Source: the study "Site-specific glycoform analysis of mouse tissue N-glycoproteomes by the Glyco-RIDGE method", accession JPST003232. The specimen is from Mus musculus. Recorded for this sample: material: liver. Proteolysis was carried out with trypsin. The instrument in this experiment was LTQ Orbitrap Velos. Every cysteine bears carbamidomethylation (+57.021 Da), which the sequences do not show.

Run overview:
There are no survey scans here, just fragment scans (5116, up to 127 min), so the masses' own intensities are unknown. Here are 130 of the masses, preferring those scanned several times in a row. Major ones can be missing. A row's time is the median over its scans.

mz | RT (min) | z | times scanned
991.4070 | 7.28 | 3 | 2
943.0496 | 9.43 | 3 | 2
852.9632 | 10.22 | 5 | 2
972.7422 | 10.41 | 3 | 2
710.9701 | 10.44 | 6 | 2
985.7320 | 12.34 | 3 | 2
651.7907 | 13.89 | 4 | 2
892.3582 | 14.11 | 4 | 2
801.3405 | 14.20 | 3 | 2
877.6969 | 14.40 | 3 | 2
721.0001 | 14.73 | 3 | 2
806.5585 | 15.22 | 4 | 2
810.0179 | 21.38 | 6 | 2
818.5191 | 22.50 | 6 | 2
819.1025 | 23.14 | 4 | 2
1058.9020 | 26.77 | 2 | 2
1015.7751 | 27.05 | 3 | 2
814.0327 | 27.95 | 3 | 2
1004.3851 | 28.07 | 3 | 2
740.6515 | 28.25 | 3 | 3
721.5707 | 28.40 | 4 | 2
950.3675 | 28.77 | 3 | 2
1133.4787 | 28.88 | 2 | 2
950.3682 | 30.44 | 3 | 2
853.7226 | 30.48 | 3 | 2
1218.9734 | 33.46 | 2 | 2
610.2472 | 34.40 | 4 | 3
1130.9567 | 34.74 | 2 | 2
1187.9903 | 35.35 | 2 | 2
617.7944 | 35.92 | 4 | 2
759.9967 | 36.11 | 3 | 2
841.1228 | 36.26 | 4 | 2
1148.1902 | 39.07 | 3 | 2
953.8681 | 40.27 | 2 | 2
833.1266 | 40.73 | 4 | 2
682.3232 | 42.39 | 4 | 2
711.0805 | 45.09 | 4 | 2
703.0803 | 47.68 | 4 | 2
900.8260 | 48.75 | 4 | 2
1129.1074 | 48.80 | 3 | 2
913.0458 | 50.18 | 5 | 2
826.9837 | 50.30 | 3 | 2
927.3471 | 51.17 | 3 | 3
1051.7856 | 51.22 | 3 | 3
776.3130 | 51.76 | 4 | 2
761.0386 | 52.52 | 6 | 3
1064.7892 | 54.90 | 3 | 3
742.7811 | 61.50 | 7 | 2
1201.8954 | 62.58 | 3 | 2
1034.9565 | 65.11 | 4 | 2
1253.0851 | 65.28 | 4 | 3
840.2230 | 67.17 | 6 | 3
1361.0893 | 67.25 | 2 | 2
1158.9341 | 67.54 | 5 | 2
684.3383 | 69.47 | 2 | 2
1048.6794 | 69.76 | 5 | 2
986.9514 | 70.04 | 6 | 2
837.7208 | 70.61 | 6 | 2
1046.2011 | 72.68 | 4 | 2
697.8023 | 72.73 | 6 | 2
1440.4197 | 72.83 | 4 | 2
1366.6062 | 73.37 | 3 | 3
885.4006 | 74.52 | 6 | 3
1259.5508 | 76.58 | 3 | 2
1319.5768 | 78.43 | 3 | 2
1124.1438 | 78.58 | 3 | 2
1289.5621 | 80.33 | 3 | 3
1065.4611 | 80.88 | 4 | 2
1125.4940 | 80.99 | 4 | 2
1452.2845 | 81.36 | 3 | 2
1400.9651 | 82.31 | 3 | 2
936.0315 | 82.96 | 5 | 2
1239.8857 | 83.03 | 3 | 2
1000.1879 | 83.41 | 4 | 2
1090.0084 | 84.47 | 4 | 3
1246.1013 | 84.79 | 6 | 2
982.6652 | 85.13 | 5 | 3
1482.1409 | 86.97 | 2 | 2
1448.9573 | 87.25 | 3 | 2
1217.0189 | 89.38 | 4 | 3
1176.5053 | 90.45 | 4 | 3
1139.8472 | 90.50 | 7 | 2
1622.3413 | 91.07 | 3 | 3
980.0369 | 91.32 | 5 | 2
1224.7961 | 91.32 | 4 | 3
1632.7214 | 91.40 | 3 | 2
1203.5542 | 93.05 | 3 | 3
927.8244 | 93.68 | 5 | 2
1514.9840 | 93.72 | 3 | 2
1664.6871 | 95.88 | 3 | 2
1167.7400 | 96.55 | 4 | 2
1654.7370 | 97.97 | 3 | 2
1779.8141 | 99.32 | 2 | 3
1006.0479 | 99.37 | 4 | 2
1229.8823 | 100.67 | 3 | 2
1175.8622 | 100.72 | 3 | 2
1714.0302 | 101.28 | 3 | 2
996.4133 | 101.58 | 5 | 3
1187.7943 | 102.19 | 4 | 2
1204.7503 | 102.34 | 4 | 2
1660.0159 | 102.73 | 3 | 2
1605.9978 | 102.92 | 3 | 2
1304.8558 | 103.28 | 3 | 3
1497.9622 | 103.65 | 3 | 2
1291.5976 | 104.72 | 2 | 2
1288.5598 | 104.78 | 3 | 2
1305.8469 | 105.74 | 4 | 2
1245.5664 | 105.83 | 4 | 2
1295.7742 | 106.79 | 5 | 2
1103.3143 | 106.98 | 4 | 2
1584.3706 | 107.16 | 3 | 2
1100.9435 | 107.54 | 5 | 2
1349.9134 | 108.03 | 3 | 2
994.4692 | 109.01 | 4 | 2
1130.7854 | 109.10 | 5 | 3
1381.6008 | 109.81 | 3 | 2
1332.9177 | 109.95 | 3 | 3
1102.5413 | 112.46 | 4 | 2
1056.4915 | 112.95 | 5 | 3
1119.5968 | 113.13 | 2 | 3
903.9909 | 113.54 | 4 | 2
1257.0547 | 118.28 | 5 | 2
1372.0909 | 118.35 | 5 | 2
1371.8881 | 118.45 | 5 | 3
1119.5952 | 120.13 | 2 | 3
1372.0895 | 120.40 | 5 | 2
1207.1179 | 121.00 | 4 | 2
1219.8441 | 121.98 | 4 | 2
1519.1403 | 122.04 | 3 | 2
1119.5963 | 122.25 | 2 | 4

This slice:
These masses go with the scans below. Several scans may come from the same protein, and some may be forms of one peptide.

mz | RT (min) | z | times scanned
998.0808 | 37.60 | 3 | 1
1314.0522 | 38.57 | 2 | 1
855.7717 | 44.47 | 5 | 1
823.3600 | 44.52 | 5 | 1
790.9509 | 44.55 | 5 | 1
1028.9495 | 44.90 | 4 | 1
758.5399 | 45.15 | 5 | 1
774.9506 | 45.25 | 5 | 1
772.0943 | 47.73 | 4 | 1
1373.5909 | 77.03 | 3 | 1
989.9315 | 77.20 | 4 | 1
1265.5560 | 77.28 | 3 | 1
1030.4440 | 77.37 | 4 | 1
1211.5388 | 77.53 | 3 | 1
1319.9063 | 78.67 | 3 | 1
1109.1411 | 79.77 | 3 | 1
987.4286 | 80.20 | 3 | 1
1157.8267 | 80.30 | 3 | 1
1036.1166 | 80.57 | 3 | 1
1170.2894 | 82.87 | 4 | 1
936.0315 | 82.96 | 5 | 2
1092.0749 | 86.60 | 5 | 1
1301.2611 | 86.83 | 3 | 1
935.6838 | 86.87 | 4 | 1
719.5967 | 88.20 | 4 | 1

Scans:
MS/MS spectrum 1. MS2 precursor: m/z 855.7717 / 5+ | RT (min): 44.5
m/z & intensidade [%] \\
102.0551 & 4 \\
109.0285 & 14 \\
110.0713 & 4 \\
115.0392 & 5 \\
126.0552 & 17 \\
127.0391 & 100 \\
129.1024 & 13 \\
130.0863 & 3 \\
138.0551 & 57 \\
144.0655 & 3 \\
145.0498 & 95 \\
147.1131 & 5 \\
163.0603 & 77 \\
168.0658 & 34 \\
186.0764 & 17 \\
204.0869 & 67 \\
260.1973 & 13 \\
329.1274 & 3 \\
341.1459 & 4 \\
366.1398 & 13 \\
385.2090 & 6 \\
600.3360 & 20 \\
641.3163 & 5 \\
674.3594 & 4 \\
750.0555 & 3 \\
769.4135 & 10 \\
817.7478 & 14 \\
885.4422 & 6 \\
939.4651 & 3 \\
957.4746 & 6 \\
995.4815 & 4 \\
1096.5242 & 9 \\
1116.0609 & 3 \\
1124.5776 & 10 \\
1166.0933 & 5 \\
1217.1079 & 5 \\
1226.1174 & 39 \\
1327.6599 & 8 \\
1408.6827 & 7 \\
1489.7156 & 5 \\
Peak assignments: y1 +K at 147.1131; y2 +L at 260.1973; y6 at 600.3360; b5 at 641.3163; b6 +K at 769.4135; b6++ at 385.2090; y1-H2O at 129.1024; y1-NH3 at 130.0863; HexNAc fragment at 138.0551; HexNAc fragment at 144.0655; HexNAc-2H2O at 168.0658; HexNAc-H2O at 186.0764; HexNAc at 204.0869; HexHexNAc at 366.1398; Y0+++ at 750.0555; Y1+++ at 817.7478; Y2+++ at 885.4422; Y3+++ at 939.4651; Y0++ at 1124.5776; Y1++ at 1226.1174; Y2++ at 1327.6599; Y3++ at 1408.6827; Y4++ at 1489.7156; int. PGAD at 341.1459; immonium E at 102.0551; immonium H at 110.0713
ID: SRYPHKPEIN[Glycan:HexNAc2Hex10]STTHPGADLK
P(correct): 90%

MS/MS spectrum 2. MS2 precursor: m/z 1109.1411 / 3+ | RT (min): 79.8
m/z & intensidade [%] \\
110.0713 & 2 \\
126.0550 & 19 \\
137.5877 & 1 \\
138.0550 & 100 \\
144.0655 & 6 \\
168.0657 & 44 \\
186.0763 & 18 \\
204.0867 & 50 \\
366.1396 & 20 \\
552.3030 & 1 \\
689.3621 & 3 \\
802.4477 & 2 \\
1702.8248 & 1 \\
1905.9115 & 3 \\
Peak assignments: y4 at 552.3030; y5 +H at 689.3621; y6 +L at 802.4477; HexNAc fragment at 138.0550; HexNAc fragment at 144.0655; HexNAc-2H2O at 168.0657; HexNAc-H2O at 186.0763; HexNAc at 204.0867; HexHexNAc at 366.1396; Y0 at 1702.8248; Y1 at 1905.9115; immonium H at 110.0713
ID: DN[Glycan:HexNAc4Hex5]ATQEEILHYLEK
P(correct): 90%

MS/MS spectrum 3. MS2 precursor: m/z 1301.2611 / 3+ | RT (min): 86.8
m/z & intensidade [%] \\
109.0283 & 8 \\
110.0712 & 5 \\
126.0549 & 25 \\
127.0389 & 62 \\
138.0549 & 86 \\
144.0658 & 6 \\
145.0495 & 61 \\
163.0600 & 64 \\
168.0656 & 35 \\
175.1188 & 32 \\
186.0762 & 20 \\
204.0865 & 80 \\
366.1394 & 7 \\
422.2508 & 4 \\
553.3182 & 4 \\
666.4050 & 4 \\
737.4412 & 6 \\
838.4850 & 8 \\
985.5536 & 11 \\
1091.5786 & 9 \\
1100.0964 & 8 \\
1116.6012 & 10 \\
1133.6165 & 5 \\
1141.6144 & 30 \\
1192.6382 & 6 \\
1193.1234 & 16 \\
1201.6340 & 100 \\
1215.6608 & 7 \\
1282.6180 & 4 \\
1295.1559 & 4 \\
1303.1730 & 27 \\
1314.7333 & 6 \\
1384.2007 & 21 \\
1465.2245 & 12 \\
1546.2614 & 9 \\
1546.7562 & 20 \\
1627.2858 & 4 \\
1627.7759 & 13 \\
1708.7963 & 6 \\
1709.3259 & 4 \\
Peak assignments: y1 +R at 175.1188; y4 +QLH at 553.3182; y5 +L at 666.4050; y6 +A at 737.4412; y7 +T at 838.4850; y8 +F at 985.5536; y9 +M at 1116.6012; y10 +V at 1215.6608; y11 +V at 1314.7333; b4 at 422.2508; HexNAc fragment at 138.0549; HexNAc fragment at 144.0658; HexNAc-2H2O at 168.0656; HexNAc-H2O at 186.0762; HexNAc at 204.0865; HexHexNAc at 366.1394; Y0++ at 1100.0964; Y1++ at 1201.6340; Y2++ at 1303.1730; Y3++ at 1384.2007; Y4++ at 1465.2245; Y5++ at 1546.2614; immonium H at 110.0712; Y5++ isotope at 1546.7562
ID: APPRN[Glycan:HexNAc2Hex8]YSVVVMFTALQLHR
P(correct): 90%

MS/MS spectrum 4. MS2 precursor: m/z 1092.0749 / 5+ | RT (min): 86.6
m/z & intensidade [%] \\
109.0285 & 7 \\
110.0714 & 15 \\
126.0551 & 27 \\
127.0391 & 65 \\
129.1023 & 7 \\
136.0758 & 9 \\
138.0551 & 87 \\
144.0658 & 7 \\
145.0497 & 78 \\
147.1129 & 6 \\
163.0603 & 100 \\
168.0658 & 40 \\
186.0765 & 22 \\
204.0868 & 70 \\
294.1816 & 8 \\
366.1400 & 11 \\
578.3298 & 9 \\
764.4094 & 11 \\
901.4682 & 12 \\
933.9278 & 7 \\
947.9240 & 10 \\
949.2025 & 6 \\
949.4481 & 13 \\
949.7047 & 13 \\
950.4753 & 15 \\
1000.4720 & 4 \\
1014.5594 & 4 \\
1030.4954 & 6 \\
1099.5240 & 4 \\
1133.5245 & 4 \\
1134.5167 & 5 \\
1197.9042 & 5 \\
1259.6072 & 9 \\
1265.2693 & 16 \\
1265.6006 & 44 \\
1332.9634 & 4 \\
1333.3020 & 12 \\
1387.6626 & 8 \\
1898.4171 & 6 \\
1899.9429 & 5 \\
Peak assignments: y1 +K at 147.1129; y2 +F at 294.1816; y5 +GQV at 578.3298; y6 +W at 764.4094; y7 +H at 901.4682; y8 +L at 1014.5594; y17 at 1899.9429; y17++ at 950.4753; y18++ +C at 1030.4954; y1-H2O at 129.1023; HexNAc fragment at 138.0551; HexNAc fragment at 144.0658; HexNAc-2H2O at 168.0658; HexNAc-H2O at 186.0765; HexNAc at 204.0868; HexHexNAc at 366.1400; Y1++++ at 949.2025; Y1+++ at 1265.2693; Y2+++ at 1332.9634; immonium H at 110.0714; immonium Y at 136.0758; Y1++++ isotope at 949.4481; Y1++++ 2nd isotope at 949.7047; Y1+++ isotope at 1265.6006; Y2+++ isotope at 1333.3020
ID: NLN[Glycan:HexNAc2Hex9]MSRVDVYTTHCPAGTSVQNMLHWGQVFK picked at isotope +1
P(correct): 90%

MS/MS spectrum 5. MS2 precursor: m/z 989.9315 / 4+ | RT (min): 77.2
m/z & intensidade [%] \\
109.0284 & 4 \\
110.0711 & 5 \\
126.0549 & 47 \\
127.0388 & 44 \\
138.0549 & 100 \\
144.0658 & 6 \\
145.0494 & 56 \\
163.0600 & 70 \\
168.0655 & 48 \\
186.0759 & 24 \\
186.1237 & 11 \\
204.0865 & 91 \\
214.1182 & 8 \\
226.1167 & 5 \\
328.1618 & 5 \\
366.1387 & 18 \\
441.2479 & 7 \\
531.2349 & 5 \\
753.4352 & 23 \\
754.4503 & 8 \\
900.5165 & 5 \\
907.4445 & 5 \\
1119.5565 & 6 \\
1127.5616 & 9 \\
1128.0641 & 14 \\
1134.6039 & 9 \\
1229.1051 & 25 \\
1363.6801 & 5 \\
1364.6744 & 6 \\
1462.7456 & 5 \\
Peak assignments: y6 at 753.4352; y7 +F at 900.5165; y9 +SF at 1134.6039; y11 +ND at 1363.6801; y12 +V at 1462.7456; y15++ +SYT at 907.4445; b2 +NV at 214.1182; b3 +N at 328.1618; b4 +I at 441.2479; a2 at 186.1237; HexNAc fragment at 138.0549; HexNAc fragment at 144.0658; HexNAc-2H2O at 168.0655; HexNAc-H2O at 186.0759; HexNAc at 204.0865; HexHexNAc at 366.1387; Y0++ at 1127.5616; Y1++ at 1229.1051; int. PQ at 226.1167; Y0++ isotope at 1128.0641; y11 isotope at 1364.6744
ID: NVNISYTVNDSFFPQRPQK, carrying an N-glycan of composition HexNAc2Hex8 (+1702.581 Da) at an undetermined site
P(correct): 90%

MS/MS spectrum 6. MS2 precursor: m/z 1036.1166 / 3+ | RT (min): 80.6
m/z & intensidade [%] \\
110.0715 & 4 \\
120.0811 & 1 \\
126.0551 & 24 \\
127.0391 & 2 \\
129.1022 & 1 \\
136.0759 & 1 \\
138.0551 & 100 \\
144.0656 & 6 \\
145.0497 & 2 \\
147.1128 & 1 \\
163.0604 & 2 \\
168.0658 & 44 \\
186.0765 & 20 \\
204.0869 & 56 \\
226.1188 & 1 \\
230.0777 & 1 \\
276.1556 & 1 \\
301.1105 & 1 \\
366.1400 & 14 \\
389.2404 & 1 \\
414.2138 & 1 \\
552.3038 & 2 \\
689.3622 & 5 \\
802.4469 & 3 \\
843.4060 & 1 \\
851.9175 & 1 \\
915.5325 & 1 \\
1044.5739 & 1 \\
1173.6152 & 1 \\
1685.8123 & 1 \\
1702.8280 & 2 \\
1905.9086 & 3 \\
Peak assignments: y1 +K at 147.1128; y2 +E at 276.1556; y3 +L at 389.2404; y4 +Y at 552.3038; y5 +H at 689.3622; y6 +L at 802.4469; y7 +I at 915.5325; y8 +E at 1044.5739; y9 +E at 1173.6152; b2 +DN at 230.0777; y1-H2O at 129.1022; HexNAc fragment at 138.0551; HexNAc fragment at 144.0656; HexNAc-2H2O at 168.0658; HexNAc-H2O at 186.0765; HexNAc at 204.0869; HexHexNAc at 366.1400; Y0++ at 851.9175; Y0 at 1702.8280; Y1 at 1905.9086; int. LHY at 414.2138; immonium H at 110.0715; immonium Y at 136.0759
ID: DNATQEEILHYLEK, glycosylated (about 1404 Da of glycan, composition uncertain)
P(correct): 90%

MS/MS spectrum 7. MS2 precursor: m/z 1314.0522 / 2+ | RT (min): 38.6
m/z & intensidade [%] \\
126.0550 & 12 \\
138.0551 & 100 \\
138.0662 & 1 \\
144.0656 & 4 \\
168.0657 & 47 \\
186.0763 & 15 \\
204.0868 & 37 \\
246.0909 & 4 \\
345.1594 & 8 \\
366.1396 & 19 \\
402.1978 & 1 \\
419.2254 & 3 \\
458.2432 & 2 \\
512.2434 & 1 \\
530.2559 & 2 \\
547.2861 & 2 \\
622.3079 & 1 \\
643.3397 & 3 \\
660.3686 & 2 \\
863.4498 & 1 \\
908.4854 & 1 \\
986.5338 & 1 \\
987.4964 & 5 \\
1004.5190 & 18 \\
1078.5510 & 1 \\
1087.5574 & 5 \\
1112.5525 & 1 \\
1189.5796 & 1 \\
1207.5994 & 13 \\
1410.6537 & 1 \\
Peak assignments: y4 at 419.2254; y5 +Q at 547.2861; y6 +L at 660.3686; b2 +NM at 246.0909; b3 +V at 345.1594; b4 +L at 458.2432; y4-NH3 at 402.1978; y5-NH3 at 530.2559; y6-NH3 at 643.3397; HexNAc fragment at 138.0551; HexNAc fragment at 144.0656; HexNAc-2H2O at 168.0657; HexNAc-H2O at 186.0763; HexNAc at 204.0868; HexHexNAc at 366.1396; Y0 at 1004.5190; Y1 at 1207.5994
ID: NMVLQN[Glycan:HexNAc4Hex5]GTK
P(correct): 90%

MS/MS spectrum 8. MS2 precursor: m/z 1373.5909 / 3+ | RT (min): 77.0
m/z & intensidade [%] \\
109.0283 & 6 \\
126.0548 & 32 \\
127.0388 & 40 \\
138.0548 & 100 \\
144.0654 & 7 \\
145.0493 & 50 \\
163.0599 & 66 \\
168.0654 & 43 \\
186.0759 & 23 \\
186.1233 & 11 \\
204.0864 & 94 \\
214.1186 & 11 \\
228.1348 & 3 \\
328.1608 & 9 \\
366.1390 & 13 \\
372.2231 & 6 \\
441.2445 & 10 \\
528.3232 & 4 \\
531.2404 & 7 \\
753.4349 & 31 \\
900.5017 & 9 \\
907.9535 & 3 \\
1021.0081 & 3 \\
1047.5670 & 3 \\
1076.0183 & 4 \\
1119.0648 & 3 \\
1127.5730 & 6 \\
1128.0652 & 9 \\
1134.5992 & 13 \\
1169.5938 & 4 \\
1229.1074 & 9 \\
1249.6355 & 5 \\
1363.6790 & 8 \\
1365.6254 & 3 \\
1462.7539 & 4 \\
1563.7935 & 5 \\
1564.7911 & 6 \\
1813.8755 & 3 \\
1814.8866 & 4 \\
Peak assignments: y3 +PQK at 372.2231; y4 +R at 528.3232; y6 +PQ at 753.4349; y7 +F at 900.5017; y8 +F at 1047.5670; y9 +S at 1134.5992; y10 +D at 1249.6355; y11 +N at 1363.6790; y12 +V at 1462.7539; y13 +T at 1563.7935; y15 +SY at 1813.8755; y17++ +NI at 1021.0081; b2 +NV at 214.1186; b3 +N at 328.1608; b4 +I at 441.2445; a2 at 186.1233; HexNAc fragment at 138.0548; HexNAc fragment at 144.0654; HexNAc-2H2O at 168.0654; HexNAc-H2O at 186.0759; HexNAc at 204.0864; HexHexNAc at 366.1390; Y0++ at 1127.5730; Y1++ at 1229.1074; int. NI at 228.1348; Y0++ isotope at 1128.0652; y13 isotope at 1564.7911; y15 isotope at 1814.8866
ID: NVNISYTVNDSFFPQRPQK + an N-glycan of composition HexNAc2Hex9 (+1864.634 Da) (site open)
P(correct): 90%

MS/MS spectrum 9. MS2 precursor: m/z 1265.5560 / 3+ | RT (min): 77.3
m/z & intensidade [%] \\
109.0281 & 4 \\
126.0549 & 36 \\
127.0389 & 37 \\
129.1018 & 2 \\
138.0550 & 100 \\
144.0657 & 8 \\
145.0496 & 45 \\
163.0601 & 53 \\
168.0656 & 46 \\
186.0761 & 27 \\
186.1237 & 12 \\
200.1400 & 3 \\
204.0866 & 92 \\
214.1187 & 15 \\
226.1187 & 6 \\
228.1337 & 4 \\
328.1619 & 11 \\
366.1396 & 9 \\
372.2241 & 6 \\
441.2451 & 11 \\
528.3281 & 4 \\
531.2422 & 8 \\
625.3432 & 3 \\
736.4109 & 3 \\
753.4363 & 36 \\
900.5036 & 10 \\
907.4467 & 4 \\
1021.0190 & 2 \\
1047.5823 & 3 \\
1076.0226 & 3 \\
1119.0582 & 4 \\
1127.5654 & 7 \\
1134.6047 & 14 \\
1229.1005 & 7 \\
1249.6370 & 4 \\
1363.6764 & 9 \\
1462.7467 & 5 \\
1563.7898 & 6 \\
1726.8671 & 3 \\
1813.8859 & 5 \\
Peak assignments: y3 +PQK at 372.2241; y4 +R at 528.3281; y6 +PQ at 753.4363; y7 +F at 900.5036; y8 +F at 1047.5823; y9 +S at 1134.6047; y10 +D at 1249.6370; y11 +N at 1363.6764; y12 +V at 1462.7467; y13 +T at 1563.7898; y14 +Y at 1726.8671; y15 +S at 1813.8859; y15++ at 907.4467; y17++ +NI at 1021.0190; b2 +NV at 214.1187; b3 +N at 328.1619; b4 +I at 441.2451; y1-H2O at 129.1018; y6-NH3 at 736.4109; a2 at 186.1237; HexNAc fragment at 138.0550; HexNAc fragment at 144.0657; HexNAc-2H2O at 168.0656; HexNAc-H2O at 186.0761; HexNAc at 204.0866; HexHexNAc at 366.1396; Y0++ at 1127.5654; Y1++ at 1229.1005; int. NI-CO at 200.1400; int. PQ at 226.1187; int. NI at 228.1337
ID: NVNISYTVNDSFFPQRPQK and an N-glycan of composition HexNAc2Hex7 (+1540.529 Da), position not fixed by the fragments
P(correct): 90%

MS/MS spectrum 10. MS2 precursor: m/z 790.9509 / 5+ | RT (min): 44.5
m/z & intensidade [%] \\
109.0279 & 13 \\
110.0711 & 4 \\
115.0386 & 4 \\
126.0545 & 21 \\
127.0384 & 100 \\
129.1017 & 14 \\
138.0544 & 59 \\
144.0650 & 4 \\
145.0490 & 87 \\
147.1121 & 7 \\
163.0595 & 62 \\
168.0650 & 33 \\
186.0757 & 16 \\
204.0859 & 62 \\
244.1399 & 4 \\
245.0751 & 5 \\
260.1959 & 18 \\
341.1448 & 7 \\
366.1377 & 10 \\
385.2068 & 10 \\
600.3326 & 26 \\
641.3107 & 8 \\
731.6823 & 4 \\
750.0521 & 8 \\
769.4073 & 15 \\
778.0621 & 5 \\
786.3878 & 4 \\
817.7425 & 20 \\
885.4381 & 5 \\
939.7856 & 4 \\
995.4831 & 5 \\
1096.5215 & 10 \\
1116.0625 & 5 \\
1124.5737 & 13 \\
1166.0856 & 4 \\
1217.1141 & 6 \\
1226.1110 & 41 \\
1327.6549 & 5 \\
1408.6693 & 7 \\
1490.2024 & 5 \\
Peak assignments: y1 +K at 147.1121; y2 +L at 260.1959; y6 at 600.3326; b2 +SR at 244.1399; b5 +YPH at 641.3107; b6 +K at 769.4073; b6++ at 385.2068; y1-H2O at 129.1017; HexNAc fragment at 138.0544; HexNAc fragment at 144.0650; HexNAc-2H2O at 168.0650; HexNAc-H2O at 186.0757; HexNAc at 204.0859; HexHexNAc at 366.1377; Y0+++ at 750.0521; Y1+++ at 817.7425; Y2+++ at 885.4381; Y0++ at 1124.5737; Y1++ at 1226.1110; Y2++ at 1327.6549; Y3++ at 1408.6693; int. PGAD at 341.1448; immonium H at 110.0711
ID: SRYPHKPEIN[Glycan:HexNAc2Hex8]STTHPGADLK
P(correct): 90%

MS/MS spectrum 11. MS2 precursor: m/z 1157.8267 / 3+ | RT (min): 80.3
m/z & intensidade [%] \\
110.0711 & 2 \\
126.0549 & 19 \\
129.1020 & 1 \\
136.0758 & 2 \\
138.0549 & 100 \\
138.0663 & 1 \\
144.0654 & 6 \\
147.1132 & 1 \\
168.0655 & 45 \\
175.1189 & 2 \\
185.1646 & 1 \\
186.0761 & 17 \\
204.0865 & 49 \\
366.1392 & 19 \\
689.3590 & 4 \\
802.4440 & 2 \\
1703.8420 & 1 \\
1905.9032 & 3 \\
Peak assignments: none made
ID: unassigned

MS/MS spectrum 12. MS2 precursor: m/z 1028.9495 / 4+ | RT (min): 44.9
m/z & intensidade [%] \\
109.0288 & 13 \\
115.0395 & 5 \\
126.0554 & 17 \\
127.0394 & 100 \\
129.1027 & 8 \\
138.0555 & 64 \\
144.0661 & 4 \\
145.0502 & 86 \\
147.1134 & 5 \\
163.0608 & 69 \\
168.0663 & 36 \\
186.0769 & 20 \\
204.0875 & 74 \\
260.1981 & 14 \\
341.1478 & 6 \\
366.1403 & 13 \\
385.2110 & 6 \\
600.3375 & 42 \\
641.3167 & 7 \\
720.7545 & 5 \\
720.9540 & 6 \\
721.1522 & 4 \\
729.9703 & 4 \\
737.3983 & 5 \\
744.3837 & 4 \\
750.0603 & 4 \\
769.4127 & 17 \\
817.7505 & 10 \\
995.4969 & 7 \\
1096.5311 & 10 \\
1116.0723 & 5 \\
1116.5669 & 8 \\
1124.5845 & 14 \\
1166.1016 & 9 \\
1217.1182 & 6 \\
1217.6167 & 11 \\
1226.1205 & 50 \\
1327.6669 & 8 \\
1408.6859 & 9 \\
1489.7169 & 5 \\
Peak assignments: y1 +K at 147.1134; y2 +L at 260.1981; y6 at 600.3375; y7 +H at 737.3983; b5 at 641.3167; b6 +K at 769.4127; b6++ at 385.2110; y1-H2O at 129.1027; HexNAc fragment at 138.0555; HexNAc fragment at 144.0661; HexNAc-2H2O at 168.0663; HexNAc-H2O at 186.0769; HexNAc at 204.0875; HexHexNAc at 366.1403; Y0+++ at 750.0603; Y1+++ at 817.7505; Y0++ at 1124.5845; Y1++ at 1226.1205; Y2++ at 1327.6669; Y3++ at 1408.6859; Y4++ at 1489.7169; int. PGAD at 341.1478
ID: SRYPHKPEIN[Glycan:HexNAc2Hex9]STTHPGADLK
P(correct): 90%

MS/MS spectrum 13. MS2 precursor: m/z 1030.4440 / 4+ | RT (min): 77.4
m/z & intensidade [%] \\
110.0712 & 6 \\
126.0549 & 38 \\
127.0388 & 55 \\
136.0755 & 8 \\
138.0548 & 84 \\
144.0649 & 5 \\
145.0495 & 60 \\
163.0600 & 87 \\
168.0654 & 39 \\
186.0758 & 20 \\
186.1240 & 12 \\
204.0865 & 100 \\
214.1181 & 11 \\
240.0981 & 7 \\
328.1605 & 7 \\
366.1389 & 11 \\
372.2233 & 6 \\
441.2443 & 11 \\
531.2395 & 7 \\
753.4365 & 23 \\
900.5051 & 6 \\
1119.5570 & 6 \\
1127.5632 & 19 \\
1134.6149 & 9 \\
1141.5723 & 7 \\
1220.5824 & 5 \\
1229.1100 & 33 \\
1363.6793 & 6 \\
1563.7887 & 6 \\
Peak assignments: y3 +PQK at 372.2233; y6 +PQR at 753.4365; y7 +F at 900.5051; y11 at 1363.6793; y13 +TV at 1563.7887; b2 +NV at 214.1181; b3 +N at 328.1605; b4 +I at 441.2443; a2 at 186.1240; HexNAc fragment at 138.0548; HexNAc fragment at 144.0649; HexNAc-2H2O at 168.0654; HexNAc-H2O at 186.0758; HexNAc at 204.0865; HexHexNAc at 366.1389; Y0++ at 1127.5632; Y1++ at 1229.1100; immonium Y at 136.0755
ID: NVNISYTVNDSFFPQRPQK with an N-glycan of composition HexNAc2Hex9 (+1864.634 Da); the site is not settled
P(correct): 90%

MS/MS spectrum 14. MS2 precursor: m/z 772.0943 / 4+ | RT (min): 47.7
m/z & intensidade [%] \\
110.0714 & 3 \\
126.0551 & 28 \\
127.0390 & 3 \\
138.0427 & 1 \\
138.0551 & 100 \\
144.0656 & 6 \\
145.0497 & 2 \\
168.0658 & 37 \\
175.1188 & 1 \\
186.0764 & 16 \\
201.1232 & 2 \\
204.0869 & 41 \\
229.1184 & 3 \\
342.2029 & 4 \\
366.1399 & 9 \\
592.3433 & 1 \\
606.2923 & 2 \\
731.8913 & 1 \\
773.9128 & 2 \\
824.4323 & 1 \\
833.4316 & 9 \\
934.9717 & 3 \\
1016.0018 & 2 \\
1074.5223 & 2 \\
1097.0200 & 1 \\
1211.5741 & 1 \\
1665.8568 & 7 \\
Peak assignments: y1 +R at 175.1188; b2 +DI at 229.1184; b3 +I at 342.2029; b5 +LH at 592.3433; a2 at 201.1232; HexNAc fragment at 138.0551; HexNAc fragment at 144.0656; HexNAc-2H2O at 168.0658; HexNAc-H2O at 186.0764; HexNAc at 204.0869; HexHexNAc at 366.1399; Y0++ at 731.8913; Y1++ at 833.4316; Y2++ at 934.9717; Y3++ at 1016.0018; Y4++ at 1097.0200; Y1 at 1665.8568; immonium H at 110.0714
ID: DIILHSTGHN[Glycan:HexNAc4Hex5]ISR
P(correct): 90%

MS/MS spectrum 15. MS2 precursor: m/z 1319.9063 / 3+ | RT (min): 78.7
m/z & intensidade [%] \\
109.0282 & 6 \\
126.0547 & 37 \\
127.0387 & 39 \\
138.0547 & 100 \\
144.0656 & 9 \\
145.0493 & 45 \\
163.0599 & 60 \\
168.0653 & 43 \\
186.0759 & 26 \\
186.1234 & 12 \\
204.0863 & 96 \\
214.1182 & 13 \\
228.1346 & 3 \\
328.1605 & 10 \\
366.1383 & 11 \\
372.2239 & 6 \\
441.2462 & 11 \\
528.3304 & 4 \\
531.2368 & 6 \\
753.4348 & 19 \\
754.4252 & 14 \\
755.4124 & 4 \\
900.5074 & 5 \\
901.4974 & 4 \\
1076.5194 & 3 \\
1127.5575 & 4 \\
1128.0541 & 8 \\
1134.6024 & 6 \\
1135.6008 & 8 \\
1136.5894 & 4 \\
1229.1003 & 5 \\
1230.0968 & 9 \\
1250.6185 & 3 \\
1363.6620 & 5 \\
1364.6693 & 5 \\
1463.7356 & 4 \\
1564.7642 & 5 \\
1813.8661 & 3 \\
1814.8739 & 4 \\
Peak assignments: none made
ID: no confident match

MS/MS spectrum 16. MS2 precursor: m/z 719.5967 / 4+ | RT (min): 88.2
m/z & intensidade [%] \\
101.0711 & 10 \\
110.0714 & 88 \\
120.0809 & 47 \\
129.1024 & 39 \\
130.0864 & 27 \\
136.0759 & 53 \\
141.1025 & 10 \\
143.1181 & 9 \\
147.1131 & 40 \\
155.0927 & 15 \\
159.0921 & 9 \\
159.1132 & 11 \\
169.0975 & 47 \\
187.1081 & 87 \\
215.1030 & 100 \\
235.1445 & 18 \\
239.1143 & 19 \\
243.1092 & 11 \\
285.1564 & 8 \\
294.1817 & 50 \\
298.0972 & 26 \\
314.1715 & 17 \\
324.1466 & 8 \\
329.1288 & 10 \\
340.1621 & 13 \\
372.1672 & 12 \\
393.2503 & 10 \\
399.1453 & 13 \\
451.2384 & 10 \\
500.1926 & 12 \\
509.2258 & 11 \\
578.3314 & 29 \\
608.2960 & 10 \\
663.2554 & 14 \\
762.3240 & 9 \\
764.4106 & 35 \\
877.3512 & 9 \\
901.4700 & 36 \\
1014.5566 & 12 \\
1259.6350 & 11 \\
Peak assignments: y1 +K at 147.1131; y2 +F at 294.1817; y3 +V at 393.2503; y5 +GQ at 578.3314; y6 +W at 764.4106; y7 +H at 901.4700; y7++ at 451.2384; y8 +L at 1014.5566; y10 +NM at 1259.6350; b2 +VD at 215.1030; b3 +V at 314.1715; y1-H2O at 129.1024; y1-NH3 at 130.0864; a2 at 187.1081; int. PA-CO at 141.1025; int. PA at 169.0975; int. TH at 239.1143; int. QN at 243.1092; int. GQV at 285.1564; int. HC at 298.0972; int. HW at 324.1466; int. CPA at 329.1288; int. TTH at 340.1621; int. WGQ at 372.1672; int. THC at 399.1453; int. TTHC at 500.1926; int. HWGQ at 509.2258; immonium Q at 101.0711; immonium H at 110.0714; immonium F at 120.0809; immonium Y at 136.0759; immonium W at 159.0921
ID: VDVYTTHCPAGTSVQNMLHWGQVFK
P(correct): 90%

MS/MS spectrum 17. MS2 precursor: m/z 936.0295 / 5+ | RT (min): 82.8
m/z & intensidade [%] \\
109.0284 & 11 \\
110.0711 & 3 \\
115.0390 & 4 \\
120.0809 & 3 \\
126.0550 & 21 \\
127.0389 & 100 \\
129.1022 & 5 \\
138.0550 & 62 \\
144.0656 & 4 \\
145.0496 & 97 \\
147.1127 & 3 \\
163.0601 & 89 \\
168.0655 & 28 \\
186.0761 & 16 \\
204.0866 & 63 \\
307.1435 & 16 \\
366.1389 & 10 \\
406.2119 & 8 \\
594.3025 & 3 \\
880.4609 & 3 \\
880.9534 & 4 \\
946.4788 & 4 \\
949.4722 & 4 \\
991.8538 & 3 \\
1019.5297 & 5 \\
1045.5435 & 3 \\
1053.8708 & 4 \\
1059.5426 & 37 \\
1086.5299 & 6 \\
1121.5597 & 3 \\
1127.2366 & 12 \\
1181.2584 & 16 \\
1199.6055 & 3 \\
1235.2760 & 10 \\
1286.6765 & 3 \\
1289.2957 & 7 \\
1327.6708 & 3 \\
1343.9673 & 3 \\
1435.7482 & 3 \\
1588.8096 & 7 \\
Peak assignments: y1 +K at 147.1127; y2 +C at 307.1435; y3 +V at 406.2119; y7 at 949.4722; y8 +H at 1086.5299; y9 +L at 1199.6055; y10 +Q at 1327.6708; y14++ at 880.4609; y1-H2O at 129.1022; HexNAc fragment at 138.0550; HexNAc fragment at 144.0656; HexNAc-2H2O at 168.0655; HexNAc-H2O at 186.0761; HexNAc at 204.0866; HexHexNAc at 366.1389; Y0+++ at 991.8538; Y1+++ at 1059.5426; Y2+++ at 1127.2366; Y3+++ at 1181.2584; Y4+++ at 1235.2760; Y5+++ at 1289.2957; Y1++ at 1588.8096; immonium H at 110.0711; immonium F at 120.0809
ID: APPRN[Glycan:HexNAc2Hex8]YSVVVMFTALQLHRQCVVCK
P(correct): 90%

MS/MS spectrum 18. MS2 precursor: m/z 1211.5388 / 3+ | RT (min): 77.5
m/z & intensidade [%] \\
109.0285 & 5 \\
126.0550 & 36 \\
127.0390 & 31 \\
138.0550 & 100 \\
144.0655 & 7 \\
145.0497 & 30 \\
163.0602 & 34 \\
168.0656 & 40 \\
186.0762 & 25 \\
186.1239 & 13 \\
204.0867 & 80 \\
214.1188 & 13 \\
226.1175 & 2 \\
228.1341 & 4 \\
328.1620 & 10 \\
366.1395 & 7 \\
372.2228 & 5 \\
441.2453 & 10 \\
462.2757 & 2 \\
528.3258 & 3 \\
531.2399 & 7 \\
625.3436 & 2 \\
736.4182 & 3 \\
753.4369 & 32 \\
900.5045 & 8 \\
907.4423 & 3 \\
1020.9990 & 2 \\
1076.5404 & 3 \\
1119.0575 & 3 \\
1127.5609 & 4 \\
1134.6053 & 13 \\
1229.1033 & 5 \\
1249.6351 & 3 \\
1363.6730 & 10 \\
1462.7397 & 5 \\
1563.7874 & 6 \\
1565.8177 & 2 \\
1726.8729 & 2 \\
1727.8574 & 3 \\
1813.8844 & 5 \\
Peak assignments: y3 +PQK at 372.2228; y4 +R at 528.3258; y6 +PQ at 753.4369; y7 +F at 900.5045; y9 +SF at 1134.6053; y10 +D at 1249.6351; y11 +N at 1363.6730; y12 +V at 1462.7397; y13 +T at 1563.7874; y14 +Y at 1726.8729; y15 +S at 1813.8844; y15++ at 907.4423; y17++ +NI at 1020.9990; b2 +NV at 214.1188; b3 +N at 328.1620; b4 +I at 441.2453; y6-NH3 at 736.4182; a2 at 186.1239; HexNAc fragment at 138.0550; HexNAc fragment at 144.0655; HexNAc-2H2O at 168.0656; HexNAc-H2O at 186.0762; HexNAc at 204.0867; HexHexNAc at 366.1395; Y0++ at 1127.5609; Y1++ at 1229.1033; int. PQ at 226.1175; int. NI at 228.1341
ID: NVNISYTVNDSFFPQRPQK with an N-glycan of composition HexNAc2Hex6 (+1378.476 Da) (unlocalised)
P(correct): 90%

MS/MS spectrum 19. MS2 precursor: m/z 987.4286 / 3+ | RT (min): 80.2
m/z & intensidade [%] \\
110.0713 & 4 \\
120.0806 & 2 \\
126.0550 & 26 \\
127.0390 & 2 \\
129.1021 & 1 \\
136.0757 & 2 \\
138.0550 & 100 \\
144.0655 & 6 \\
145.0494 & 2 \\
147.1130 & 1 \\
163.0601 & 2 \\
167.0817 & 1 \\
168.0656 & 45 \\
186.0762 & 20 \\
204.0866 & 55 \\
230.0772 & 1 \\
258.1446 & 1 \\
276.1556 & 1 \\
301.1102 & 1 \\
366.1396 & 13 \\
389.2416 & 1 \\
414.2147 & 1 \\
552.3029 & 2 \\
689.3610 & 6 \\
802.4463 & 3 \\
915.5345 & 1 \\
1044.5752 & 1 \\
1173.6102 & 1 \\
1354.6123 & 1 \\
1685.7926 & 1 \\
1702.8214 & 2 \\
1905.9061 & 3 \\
Peak assignments: y1 +K at 147.1130; y2 +E at 276.1556; y3 +L at 389.2416; y4 +Y at 552.3029; y5 +H at 689.3610; y6 +L at 802.4463; y7 +I at 915.5345; y8 +E at 1044.5752; y9 +E at 1173.6102; b2 +DN at 230.0772; b3 +A at 301.1102; y1-H2O at 129.1021; y2-H2O at 258.1446; HexNAc fragment at 138.0550; HexNAc fragment at 144.0655; HexNAc-2H2O at 168.0656; HexNAc-H2O at 186.0762; HexNAc at 204.0866; HexHexNAc at 366.1396; Y0 at 1702.8214; Y1 at 1905.9061; int. LHY at 414.2147; immonium H at 110.0713; immonium Y at 136.0757
ID: DN[Glycan:HexNAc3Hex4]ATQEEILHYLEK
P(correct): 90%

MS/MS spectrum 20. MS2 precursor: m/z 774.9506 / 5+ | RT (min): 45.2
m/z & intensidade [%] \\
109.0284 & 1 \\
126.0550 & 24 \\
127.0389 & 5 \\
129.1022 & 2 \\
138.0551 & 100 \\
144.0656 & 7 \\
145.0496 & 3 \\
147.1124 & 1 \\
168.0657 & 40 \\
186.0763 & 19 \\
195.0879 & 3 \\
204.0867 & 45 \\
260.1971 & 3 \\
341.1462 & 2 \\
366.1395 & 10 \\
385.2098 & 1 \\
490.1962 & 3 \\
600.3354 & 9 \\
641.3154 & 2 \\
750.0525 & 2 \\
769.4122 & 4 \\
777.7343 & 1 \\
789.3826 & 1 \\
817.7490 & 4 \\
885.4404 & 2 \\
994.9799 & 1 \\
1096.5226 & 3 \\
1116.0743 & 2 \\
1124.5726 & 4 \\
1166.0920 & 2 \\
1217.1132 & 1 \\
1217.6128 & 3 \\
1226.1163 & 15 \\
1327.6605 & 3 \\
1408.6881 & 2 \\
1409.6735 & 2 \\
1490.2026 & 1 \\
Peak assignments: y1 +K at 147.1124; y2 +L at 260.1971; y6 at 600.3354; b5 at 641.3154; b6 +K at 769.4122; b6++ at 385.2098; b18++ at 994.9799; y1-H2O at 129.1022; HexNAc fragment at 138.0551; HexNAc fragment at 144.0656; HexNAc-2H2O at 168.0657; HexNAc-H2O at 186.0763; HexNAc at 204.0867; HexHexNAc at 366.1395; Y0+++ at 750.0525; Y1+++ at 817.7490; Y2+++ at 885.4404; Y0++ at 1124.5726; Y1++ at 1226.1163; Y2++ at 1327.6605; Y3++ at 1408.6881; int. PGAD at 341.1462
ID: SRYPHKPEIN[Glycan:HexNAc4Hex5]STTHPGADLK
P(correct): 90%

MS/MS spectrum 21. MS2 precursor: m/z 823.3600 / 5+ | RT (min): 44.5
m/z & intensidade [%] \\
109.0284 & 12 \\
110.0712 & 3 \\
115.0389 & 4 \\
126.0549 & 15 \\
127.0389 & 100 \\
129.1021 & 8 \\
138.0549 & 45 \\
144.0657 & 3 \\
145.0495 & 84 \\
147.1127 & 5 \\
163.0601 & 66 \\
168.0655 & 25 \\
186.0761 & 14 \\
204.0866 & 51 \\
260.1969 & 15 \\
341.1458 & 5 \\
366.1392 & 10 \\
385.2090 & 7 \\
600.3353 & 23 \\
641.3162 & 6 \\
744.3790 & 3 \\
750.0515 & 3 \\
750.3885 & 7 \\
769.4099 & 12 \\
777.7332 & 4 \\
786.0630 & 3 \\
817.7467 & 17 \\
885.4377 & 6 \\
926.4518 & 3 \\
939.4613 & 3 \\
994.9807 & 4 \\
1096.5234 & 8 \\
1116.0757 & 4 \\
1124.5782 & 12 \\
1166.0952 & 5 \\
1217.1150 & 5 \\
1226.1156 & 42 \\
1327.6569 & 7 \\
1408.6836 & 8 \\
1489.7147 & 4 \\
Peak assignments: y1 +K at 147.1127; y2 +L at 260.1969; y6 at 600.3353; b5 at 641.3162; b6 +K at 769.4099; b6++ at 385.2090; b18++ at 994.9807; y1-H2O at 129.1021; HexNAc fragment at 138.0549; HexNAc fragment at 144.0657; HexNAc-2H2O at 168.0655; HexNAc-H2O at 186.0761; HexNAc at 204.0866; HexHexNAc at 366.1392; Y0+++ at 750.0515; Y1+++ at 817.7467; Y2+++ at 885.4377; Y3+++ at 939.4613; Y0++ at 1124.5782; Y1++ at 1226.1156; Y2++ at 1327.6569; Y3++ at 1408.6836; Y4++ at 1489.7147; int. PGAD at 341.1458; immonium H at 110.0712; Y0+++ isotope at 750.3885
ID: SRYPHKPEIN[Glycan:HexNAc2Hex9]STTHPGADLK
P(correct): 90%

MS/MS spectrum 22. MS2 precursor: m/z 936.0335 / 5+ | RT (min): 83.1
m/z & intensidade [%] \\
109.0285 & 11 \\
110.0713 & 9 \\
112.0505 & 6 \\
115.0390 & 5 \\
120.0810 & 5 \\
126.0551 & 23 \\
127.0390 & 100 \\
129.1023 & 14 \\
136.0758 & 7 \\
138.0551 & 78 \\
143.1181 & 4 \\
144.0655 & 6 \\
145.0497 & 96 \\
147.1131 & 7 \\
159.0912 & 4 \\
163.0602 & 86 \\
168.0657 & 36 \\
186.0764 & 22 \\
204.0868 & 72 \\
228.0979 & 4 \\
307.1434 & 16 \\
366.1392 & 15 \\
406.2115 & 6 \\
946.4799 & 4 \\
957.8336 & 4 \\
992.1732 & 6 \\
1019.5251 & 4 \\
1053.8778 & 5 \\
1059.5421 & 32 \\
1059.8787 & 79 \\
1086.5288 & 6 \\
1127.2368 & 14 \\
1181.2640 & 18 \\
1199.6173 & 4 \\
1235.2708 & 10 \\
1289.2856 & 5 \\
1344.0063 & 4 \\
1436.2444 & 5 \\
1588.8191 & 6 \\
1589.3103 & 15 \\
Peak assignments: y1 +K at 147.1131; y2 +C at 307.1434; y3 +V at 406.2115; y8 at 1086.5288; y9 +L at 1199.6173; y1-H2O at 129.1023; HexNAc fragment at 138.0551; HexNAc fragment at 144.0655; HexNAc-2H2O at 168.0657; HexNAc-H2O at 186.0764; HexNAc at 204.0868; HexHexNAc at 366.1392; Y1+++ at 1059.5421; Y2+++ at 1127.2368; Y3+++ at 1181.2640; Y4+++ at 1235.2708; Y5+++ at 1289.2856; Y1++ at 1588.8191; immonium H at 110.0713; immonium F at 120.0810; immonium Y at 136.0758; Y1+++ isotope at 1059.8787; Y1++ isotope at 1589.3103
ID: APPRN[Glycan:HexNAc2Hex8]YSVVVMFTALQLHRQCVVCK
P(correct): 90%

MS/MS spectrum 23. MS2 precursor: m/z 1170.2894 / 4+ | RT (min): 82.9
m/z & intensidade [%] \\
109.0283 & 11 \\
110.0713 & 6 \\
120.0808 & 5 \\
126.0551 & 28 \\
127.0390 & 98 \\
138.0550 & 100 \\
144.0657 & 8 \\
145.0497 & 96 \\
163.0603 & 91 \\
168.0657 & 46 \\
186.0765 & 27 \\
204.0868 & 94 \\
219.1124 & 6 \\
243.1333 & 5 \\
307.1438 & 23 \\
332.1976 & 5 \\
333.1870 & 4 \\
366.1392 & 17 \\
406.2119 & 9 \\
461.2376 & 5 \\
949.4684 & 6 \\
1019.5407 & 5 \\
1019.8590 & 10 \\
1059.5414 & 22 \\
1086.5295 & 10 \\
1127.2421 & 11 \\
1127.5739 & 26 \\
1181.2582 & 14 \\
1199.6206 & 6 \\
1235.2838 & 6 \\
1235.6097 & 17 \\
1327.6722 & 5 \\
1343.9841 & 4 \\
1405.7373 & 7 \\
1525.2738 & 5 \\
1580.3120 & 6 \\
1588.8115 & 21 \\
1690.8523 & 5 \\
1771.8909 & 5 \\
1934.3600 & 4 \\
Peak assignments: y2 +CK at 307.1438; y3 +V at 406.2119; y7 at 949.4684; y8 +H at 1086.5295; y9 +L at 1199.6206; y10 +Q at 1327.6722; HexNAc fragment at 138.0550; HexNAc fragment at 144.0657; HexNAc-2H2O at 168.0657; HexNAc-H2O at 186.0765; HexNAc at 204.0868; HexHexNAc at 366.1392; Y1+++ at 1059.5414; Y2+++ at 1127.2421; Y3+++ at 1181.2582; Y1++ at 1588.8115; immonium H at 110.0713; immonium F at 120.0808; Y2+++ isotope at 1127.5739
ID: APPRN[Glycan:HexNAc2Hex8]YSVVVMFTALQLHRQCVVCK picked at isotope +2
P(correct): 90%

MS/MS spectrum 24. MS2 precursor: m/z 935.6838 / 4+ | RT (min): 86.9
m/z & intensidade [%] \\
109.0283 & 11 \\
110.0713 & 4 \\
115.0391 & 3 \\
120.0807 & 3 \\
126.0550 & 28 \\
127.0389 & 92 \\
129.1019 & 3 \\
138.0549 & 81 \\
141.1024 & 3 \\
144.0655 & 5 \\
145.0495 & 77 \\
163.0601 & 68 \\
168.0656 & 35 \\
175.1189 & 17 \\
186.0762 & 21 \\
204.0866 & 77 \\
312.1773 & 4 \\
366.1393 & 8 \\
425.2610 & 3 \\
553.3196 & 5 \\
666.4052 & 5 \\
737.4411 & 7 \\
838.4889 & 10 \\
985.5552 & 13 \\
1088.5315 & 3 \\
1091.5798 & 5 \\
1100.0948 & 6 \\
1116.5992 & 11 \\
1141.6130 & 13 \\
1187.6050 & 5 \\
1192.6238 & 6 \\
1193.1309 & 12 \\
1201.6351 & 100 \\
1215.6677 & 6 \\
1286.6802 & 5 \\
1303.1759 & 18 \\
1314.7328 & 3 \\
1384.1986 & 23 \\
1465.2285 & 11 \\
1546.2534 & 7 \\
Peak assignments: y1 +R at 175.1189; y2 +H at 312.1773; y3 +L at 425.2610; y4 +Q at 553.3196; y5 +L at 666.4052; y6 +A at 737.4411; y7 +T at 838.4889; y8 +F at 985.5552; y9 +M at 1116.5992; y10 +V at 1215.6677; y11 +V at 1314.7328; a2 at 141.1024; HexNAc fragment at 138.0549; HexNAc fragment at 144.0655; HexNAc-2H2O at 168.0656; HexNAc-H2O at 186.0762; HexNAc at 204.0866; HexHexNAc at 366.1393; Y0++ at 1100.0948; Y1++ at 1201.6351; Y2++ at 1303.1759; Y3++ at 1384.1986; Y4++ at 1465.2285; Y5++ at 1546.2534; immonium H at 110.0713; immonium F at 120.0807
ID: APPRN[Glycan:HexNAc2Hex7]YSVVVMFTALQLHR
P(correct): 90%

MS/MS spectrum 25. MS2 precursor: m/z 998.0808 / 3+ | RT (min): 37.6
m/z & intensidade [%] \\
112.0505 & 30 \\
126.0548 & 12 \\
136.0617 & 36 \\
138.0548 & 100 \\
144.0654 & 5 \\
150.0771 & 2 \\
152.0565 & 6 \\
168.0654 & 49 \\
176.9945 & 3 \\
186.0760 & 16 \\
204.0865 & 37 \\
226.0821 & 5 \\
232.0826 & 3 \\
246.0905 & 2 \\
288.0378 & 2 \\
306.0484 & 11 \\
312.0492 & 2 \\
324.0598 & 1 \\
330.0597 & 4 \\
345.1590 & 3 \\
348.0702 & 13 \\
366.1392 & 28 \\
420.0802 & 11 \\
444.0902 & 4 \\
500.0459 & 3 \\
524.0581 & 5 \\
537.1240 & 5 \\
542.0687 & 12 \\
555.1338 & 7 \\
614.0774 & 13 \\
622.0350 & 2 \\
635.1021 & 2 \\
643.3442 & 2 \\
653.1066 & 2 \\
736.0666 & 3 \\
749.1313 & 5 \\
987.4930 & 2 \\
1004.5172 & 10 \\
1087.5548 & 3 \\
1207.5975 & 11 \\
Peak assignments: b2 +NM at 246.0905; b3 +V at 345.1590; y6-NH3 at 643.3442; HexNAc fragment at 138.0548; HexNAc fragment at 144.0654; HexNAc-2H2O at 168.0654; HexNAc-H2O at 186.0760; HexNAc at 204.0865; HexHexNAc at 366.1392; Y0 at 1004.5172; Y1 at 1207.5975
ID: NMVLQN[Glycan:HexNAc5Hex6]GTK
P(correct): 90%

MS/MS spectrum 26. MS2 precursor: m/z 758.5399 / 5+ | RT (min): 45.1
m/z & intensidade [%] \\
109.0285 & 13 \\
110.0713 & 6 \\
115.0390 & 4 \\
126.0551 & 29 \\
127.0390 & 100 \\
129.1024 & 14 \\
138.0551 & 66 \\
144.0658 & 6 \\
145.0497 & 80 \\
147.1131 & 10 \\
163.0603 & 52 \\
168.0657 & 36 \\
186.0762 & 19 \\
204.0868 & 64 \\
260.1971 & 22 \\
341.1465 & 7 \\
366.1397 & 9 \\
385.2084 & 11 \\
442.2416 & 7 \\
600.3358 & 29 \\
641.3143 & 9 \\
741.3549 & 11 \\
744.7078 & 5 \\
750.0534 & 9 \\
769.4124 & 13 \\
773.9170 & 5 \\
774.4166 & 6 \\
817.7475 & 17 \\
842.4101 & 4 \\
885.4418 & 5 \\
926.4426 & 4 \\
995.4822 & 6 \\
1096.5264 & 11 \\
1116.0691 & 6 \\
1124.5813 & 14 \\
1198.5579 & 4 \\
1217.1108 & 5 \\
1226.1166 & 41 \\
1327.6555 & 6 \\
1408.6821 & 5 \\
Peak assignments: y1 +K at 147.1131; y2 +L at 260.1971; y6 at 600.3358; b5 at 641.3143; b6 +K at 769.4124; b6++ at 385.2084; y1-H2O at 129.1024; HexNAc fragment at 138.0551; HexNAc fragment at 144.0658; HexNAc-2H2O at 168.0657; HexNAc-H2O at 186.0762; HexNAc at 204.0868; HexHexNAc at 366.1397; Y0+++ at 750.0534; Y1+++ at 817.7475; Y2+++ at 885.4418; Y0++ at 1124.5813; Y1++ at 1226.1166; Y2++ at 1327.6555; Y3++ at 1408.6821; int. PGAD at 341.1465; immonium H at 110.0713
ID: SRYPHKPEIN[Glycan:HexNAc2Hex7]STTHPGADLK
P(correct): 90%

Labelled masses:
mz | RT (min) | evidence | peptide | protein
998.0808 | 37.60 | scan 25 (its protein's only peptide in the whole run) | NMVLQN[Glycan:HexNAc5Hex6]GTK | Scarb2 (rests on one peptide)
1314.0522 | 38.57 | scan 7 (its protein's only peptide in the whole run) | NMVLQN[Glycan:HexNAc4Hex5]GTK | Scarb2 (rests on one peptide)
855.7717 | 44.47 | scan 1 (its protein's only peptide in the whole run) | SRYPHKPEIN[Glycan:HexNAc2Hex10]STTHPGADLK | F2 (rests on one peptide)
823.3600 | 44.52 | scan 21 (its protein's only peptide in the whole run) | SRYPHKPEIN[Glycan:HexNAc2Hex9]STTHPGADLK | F2 (rests on one peptide)
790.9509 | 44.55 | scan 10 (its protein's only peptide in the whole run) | SRYPHKPEIN[Glycan:HexNAc2Hex8]STTHPGADLK | F2 (rests on one peptide)
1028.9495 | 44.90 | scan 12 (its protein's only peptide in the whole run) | SRYPHKPEIN[Glycan:HexNAc2Hex9]STTHPGADLK | F2 (rests on one peptide)
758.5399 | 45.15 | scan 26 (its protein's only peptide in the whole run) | SRYPHKPEIN[Glycan:HexNAc2Hex7]STTHPGADLK | F2 (rests on one peptide)
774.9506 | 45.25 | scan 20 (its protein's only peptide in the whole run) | SRYPHKPEIN[Glycan:HexNAc4Hex5]STTHPGADLK | F2 (rests on one peptide)
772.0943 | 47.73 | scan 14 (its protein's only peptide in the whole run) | DIILHSTGHN[Glycan:HexNAc4Hex5]ISR | Lnpep (rests on one peptide)
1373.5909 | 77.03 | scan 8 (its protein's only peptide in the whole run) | NVNISYTVNDSFFPQRPQK and an N-glycan of composition HexNAc2Hex9 (+1864.634 Da), position not fixed by the fragments | Ces3a (rests on one peptide)
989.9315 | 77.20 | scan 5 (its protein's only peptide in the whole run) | NVNISYTVNDSFFPQRPQK, carrying an N-glycan of composition HexNAc2Hex8 (+1702.581 Da) at an undetermined site | Ces3a (rests on one peptide)
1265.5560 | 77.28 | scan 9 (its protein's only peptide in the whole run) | NVNISYTVNDSFFPQRPQK + an N-glycan of composition HexNAc2Hex7 (+1540.529 Da) (site open) | Ces3a (rests on one peptide)
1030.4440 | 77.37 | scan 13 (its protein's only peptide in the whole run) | NVNISYTVNDSFFPQRPQK with an N-glycan of composition HexNAc2Hex9 (+1864.634 Da); the site is not settled | Ces3a (rests on one peptide)
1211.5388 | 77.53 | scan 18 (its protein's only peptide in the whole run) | NVNISYTVNDSFFPQRPQK and an N-glycan of composition HexNAc2Hex6 (+1378.476 Da), position not fixed by the fragments | Ces3a (rests on one peptide)
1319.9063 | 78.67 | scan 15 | no label | -
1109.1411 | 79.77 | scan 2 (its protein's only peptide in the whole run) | DN[Glycan:HexNAc4Hex5]ATQEEILHYLEK | Psap (rests on one peptide)
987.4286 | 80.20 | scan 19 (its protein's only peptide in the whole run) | DN[Glycan:HexNAc3Hex4]ATQEEILHYLEK | Psap (rests on one peptide)
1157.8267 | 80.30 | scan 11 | no label | -
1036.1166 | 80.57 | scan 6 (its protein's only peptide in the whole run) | DNATQEEILHYLEK, glycosylated (about 1404 Da of glycan, composition uncertain) | Psap (rests on one peptide)
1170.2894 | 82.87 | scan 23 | APPRN[Glycan:HexNAc2Hex8]YSVVVMFTALQLHRQCVVCK picked at isotope +2 | Magt1
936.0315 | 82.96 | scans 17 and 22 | APPRN[Glycan:HexNAc2Hex8]YSVVVMFTALQLHRQCVVCK | Magt1
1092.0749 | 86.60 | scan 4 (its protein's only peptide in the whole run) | NLN[Glycan:HexNAc2Hex9]MSRVDVYTTHCPAGTSVQNMLHWGQVFK picked at isotope +1 | Lipa (rests on one peptide)
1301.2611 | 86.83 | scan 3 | APPRN[Glycan:HexNAc2Hex8]YSVVVMFTALQLHR | Magt1
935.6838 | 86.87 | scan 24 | APPRN[Glycan:HexNAc2Hex7]YSVVVMFTALQLHR | Magt1
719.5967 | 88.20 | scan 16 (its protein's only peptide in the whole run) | VDVYTTHCPAGTSVQNMLHWGQVFK | Lipa (rests on one peptide)

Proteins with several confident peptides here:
- Scans 3, 17, 22, 23 and 24: 2 peptides of Dolichyl-diphosphooligosaccharide--protein glycosyltransferase subunit MAGT1 (Magt1, Q9CQY5). These scans cover residues 67-91 of its 335 residues.
- Scans 4 and 16: 2 peptides of Lysosomal acid lipase/cholesteryl ester hydrolase (Lipa, Q9Z0M5). These scans cover residues 269-299 of its 397 residues.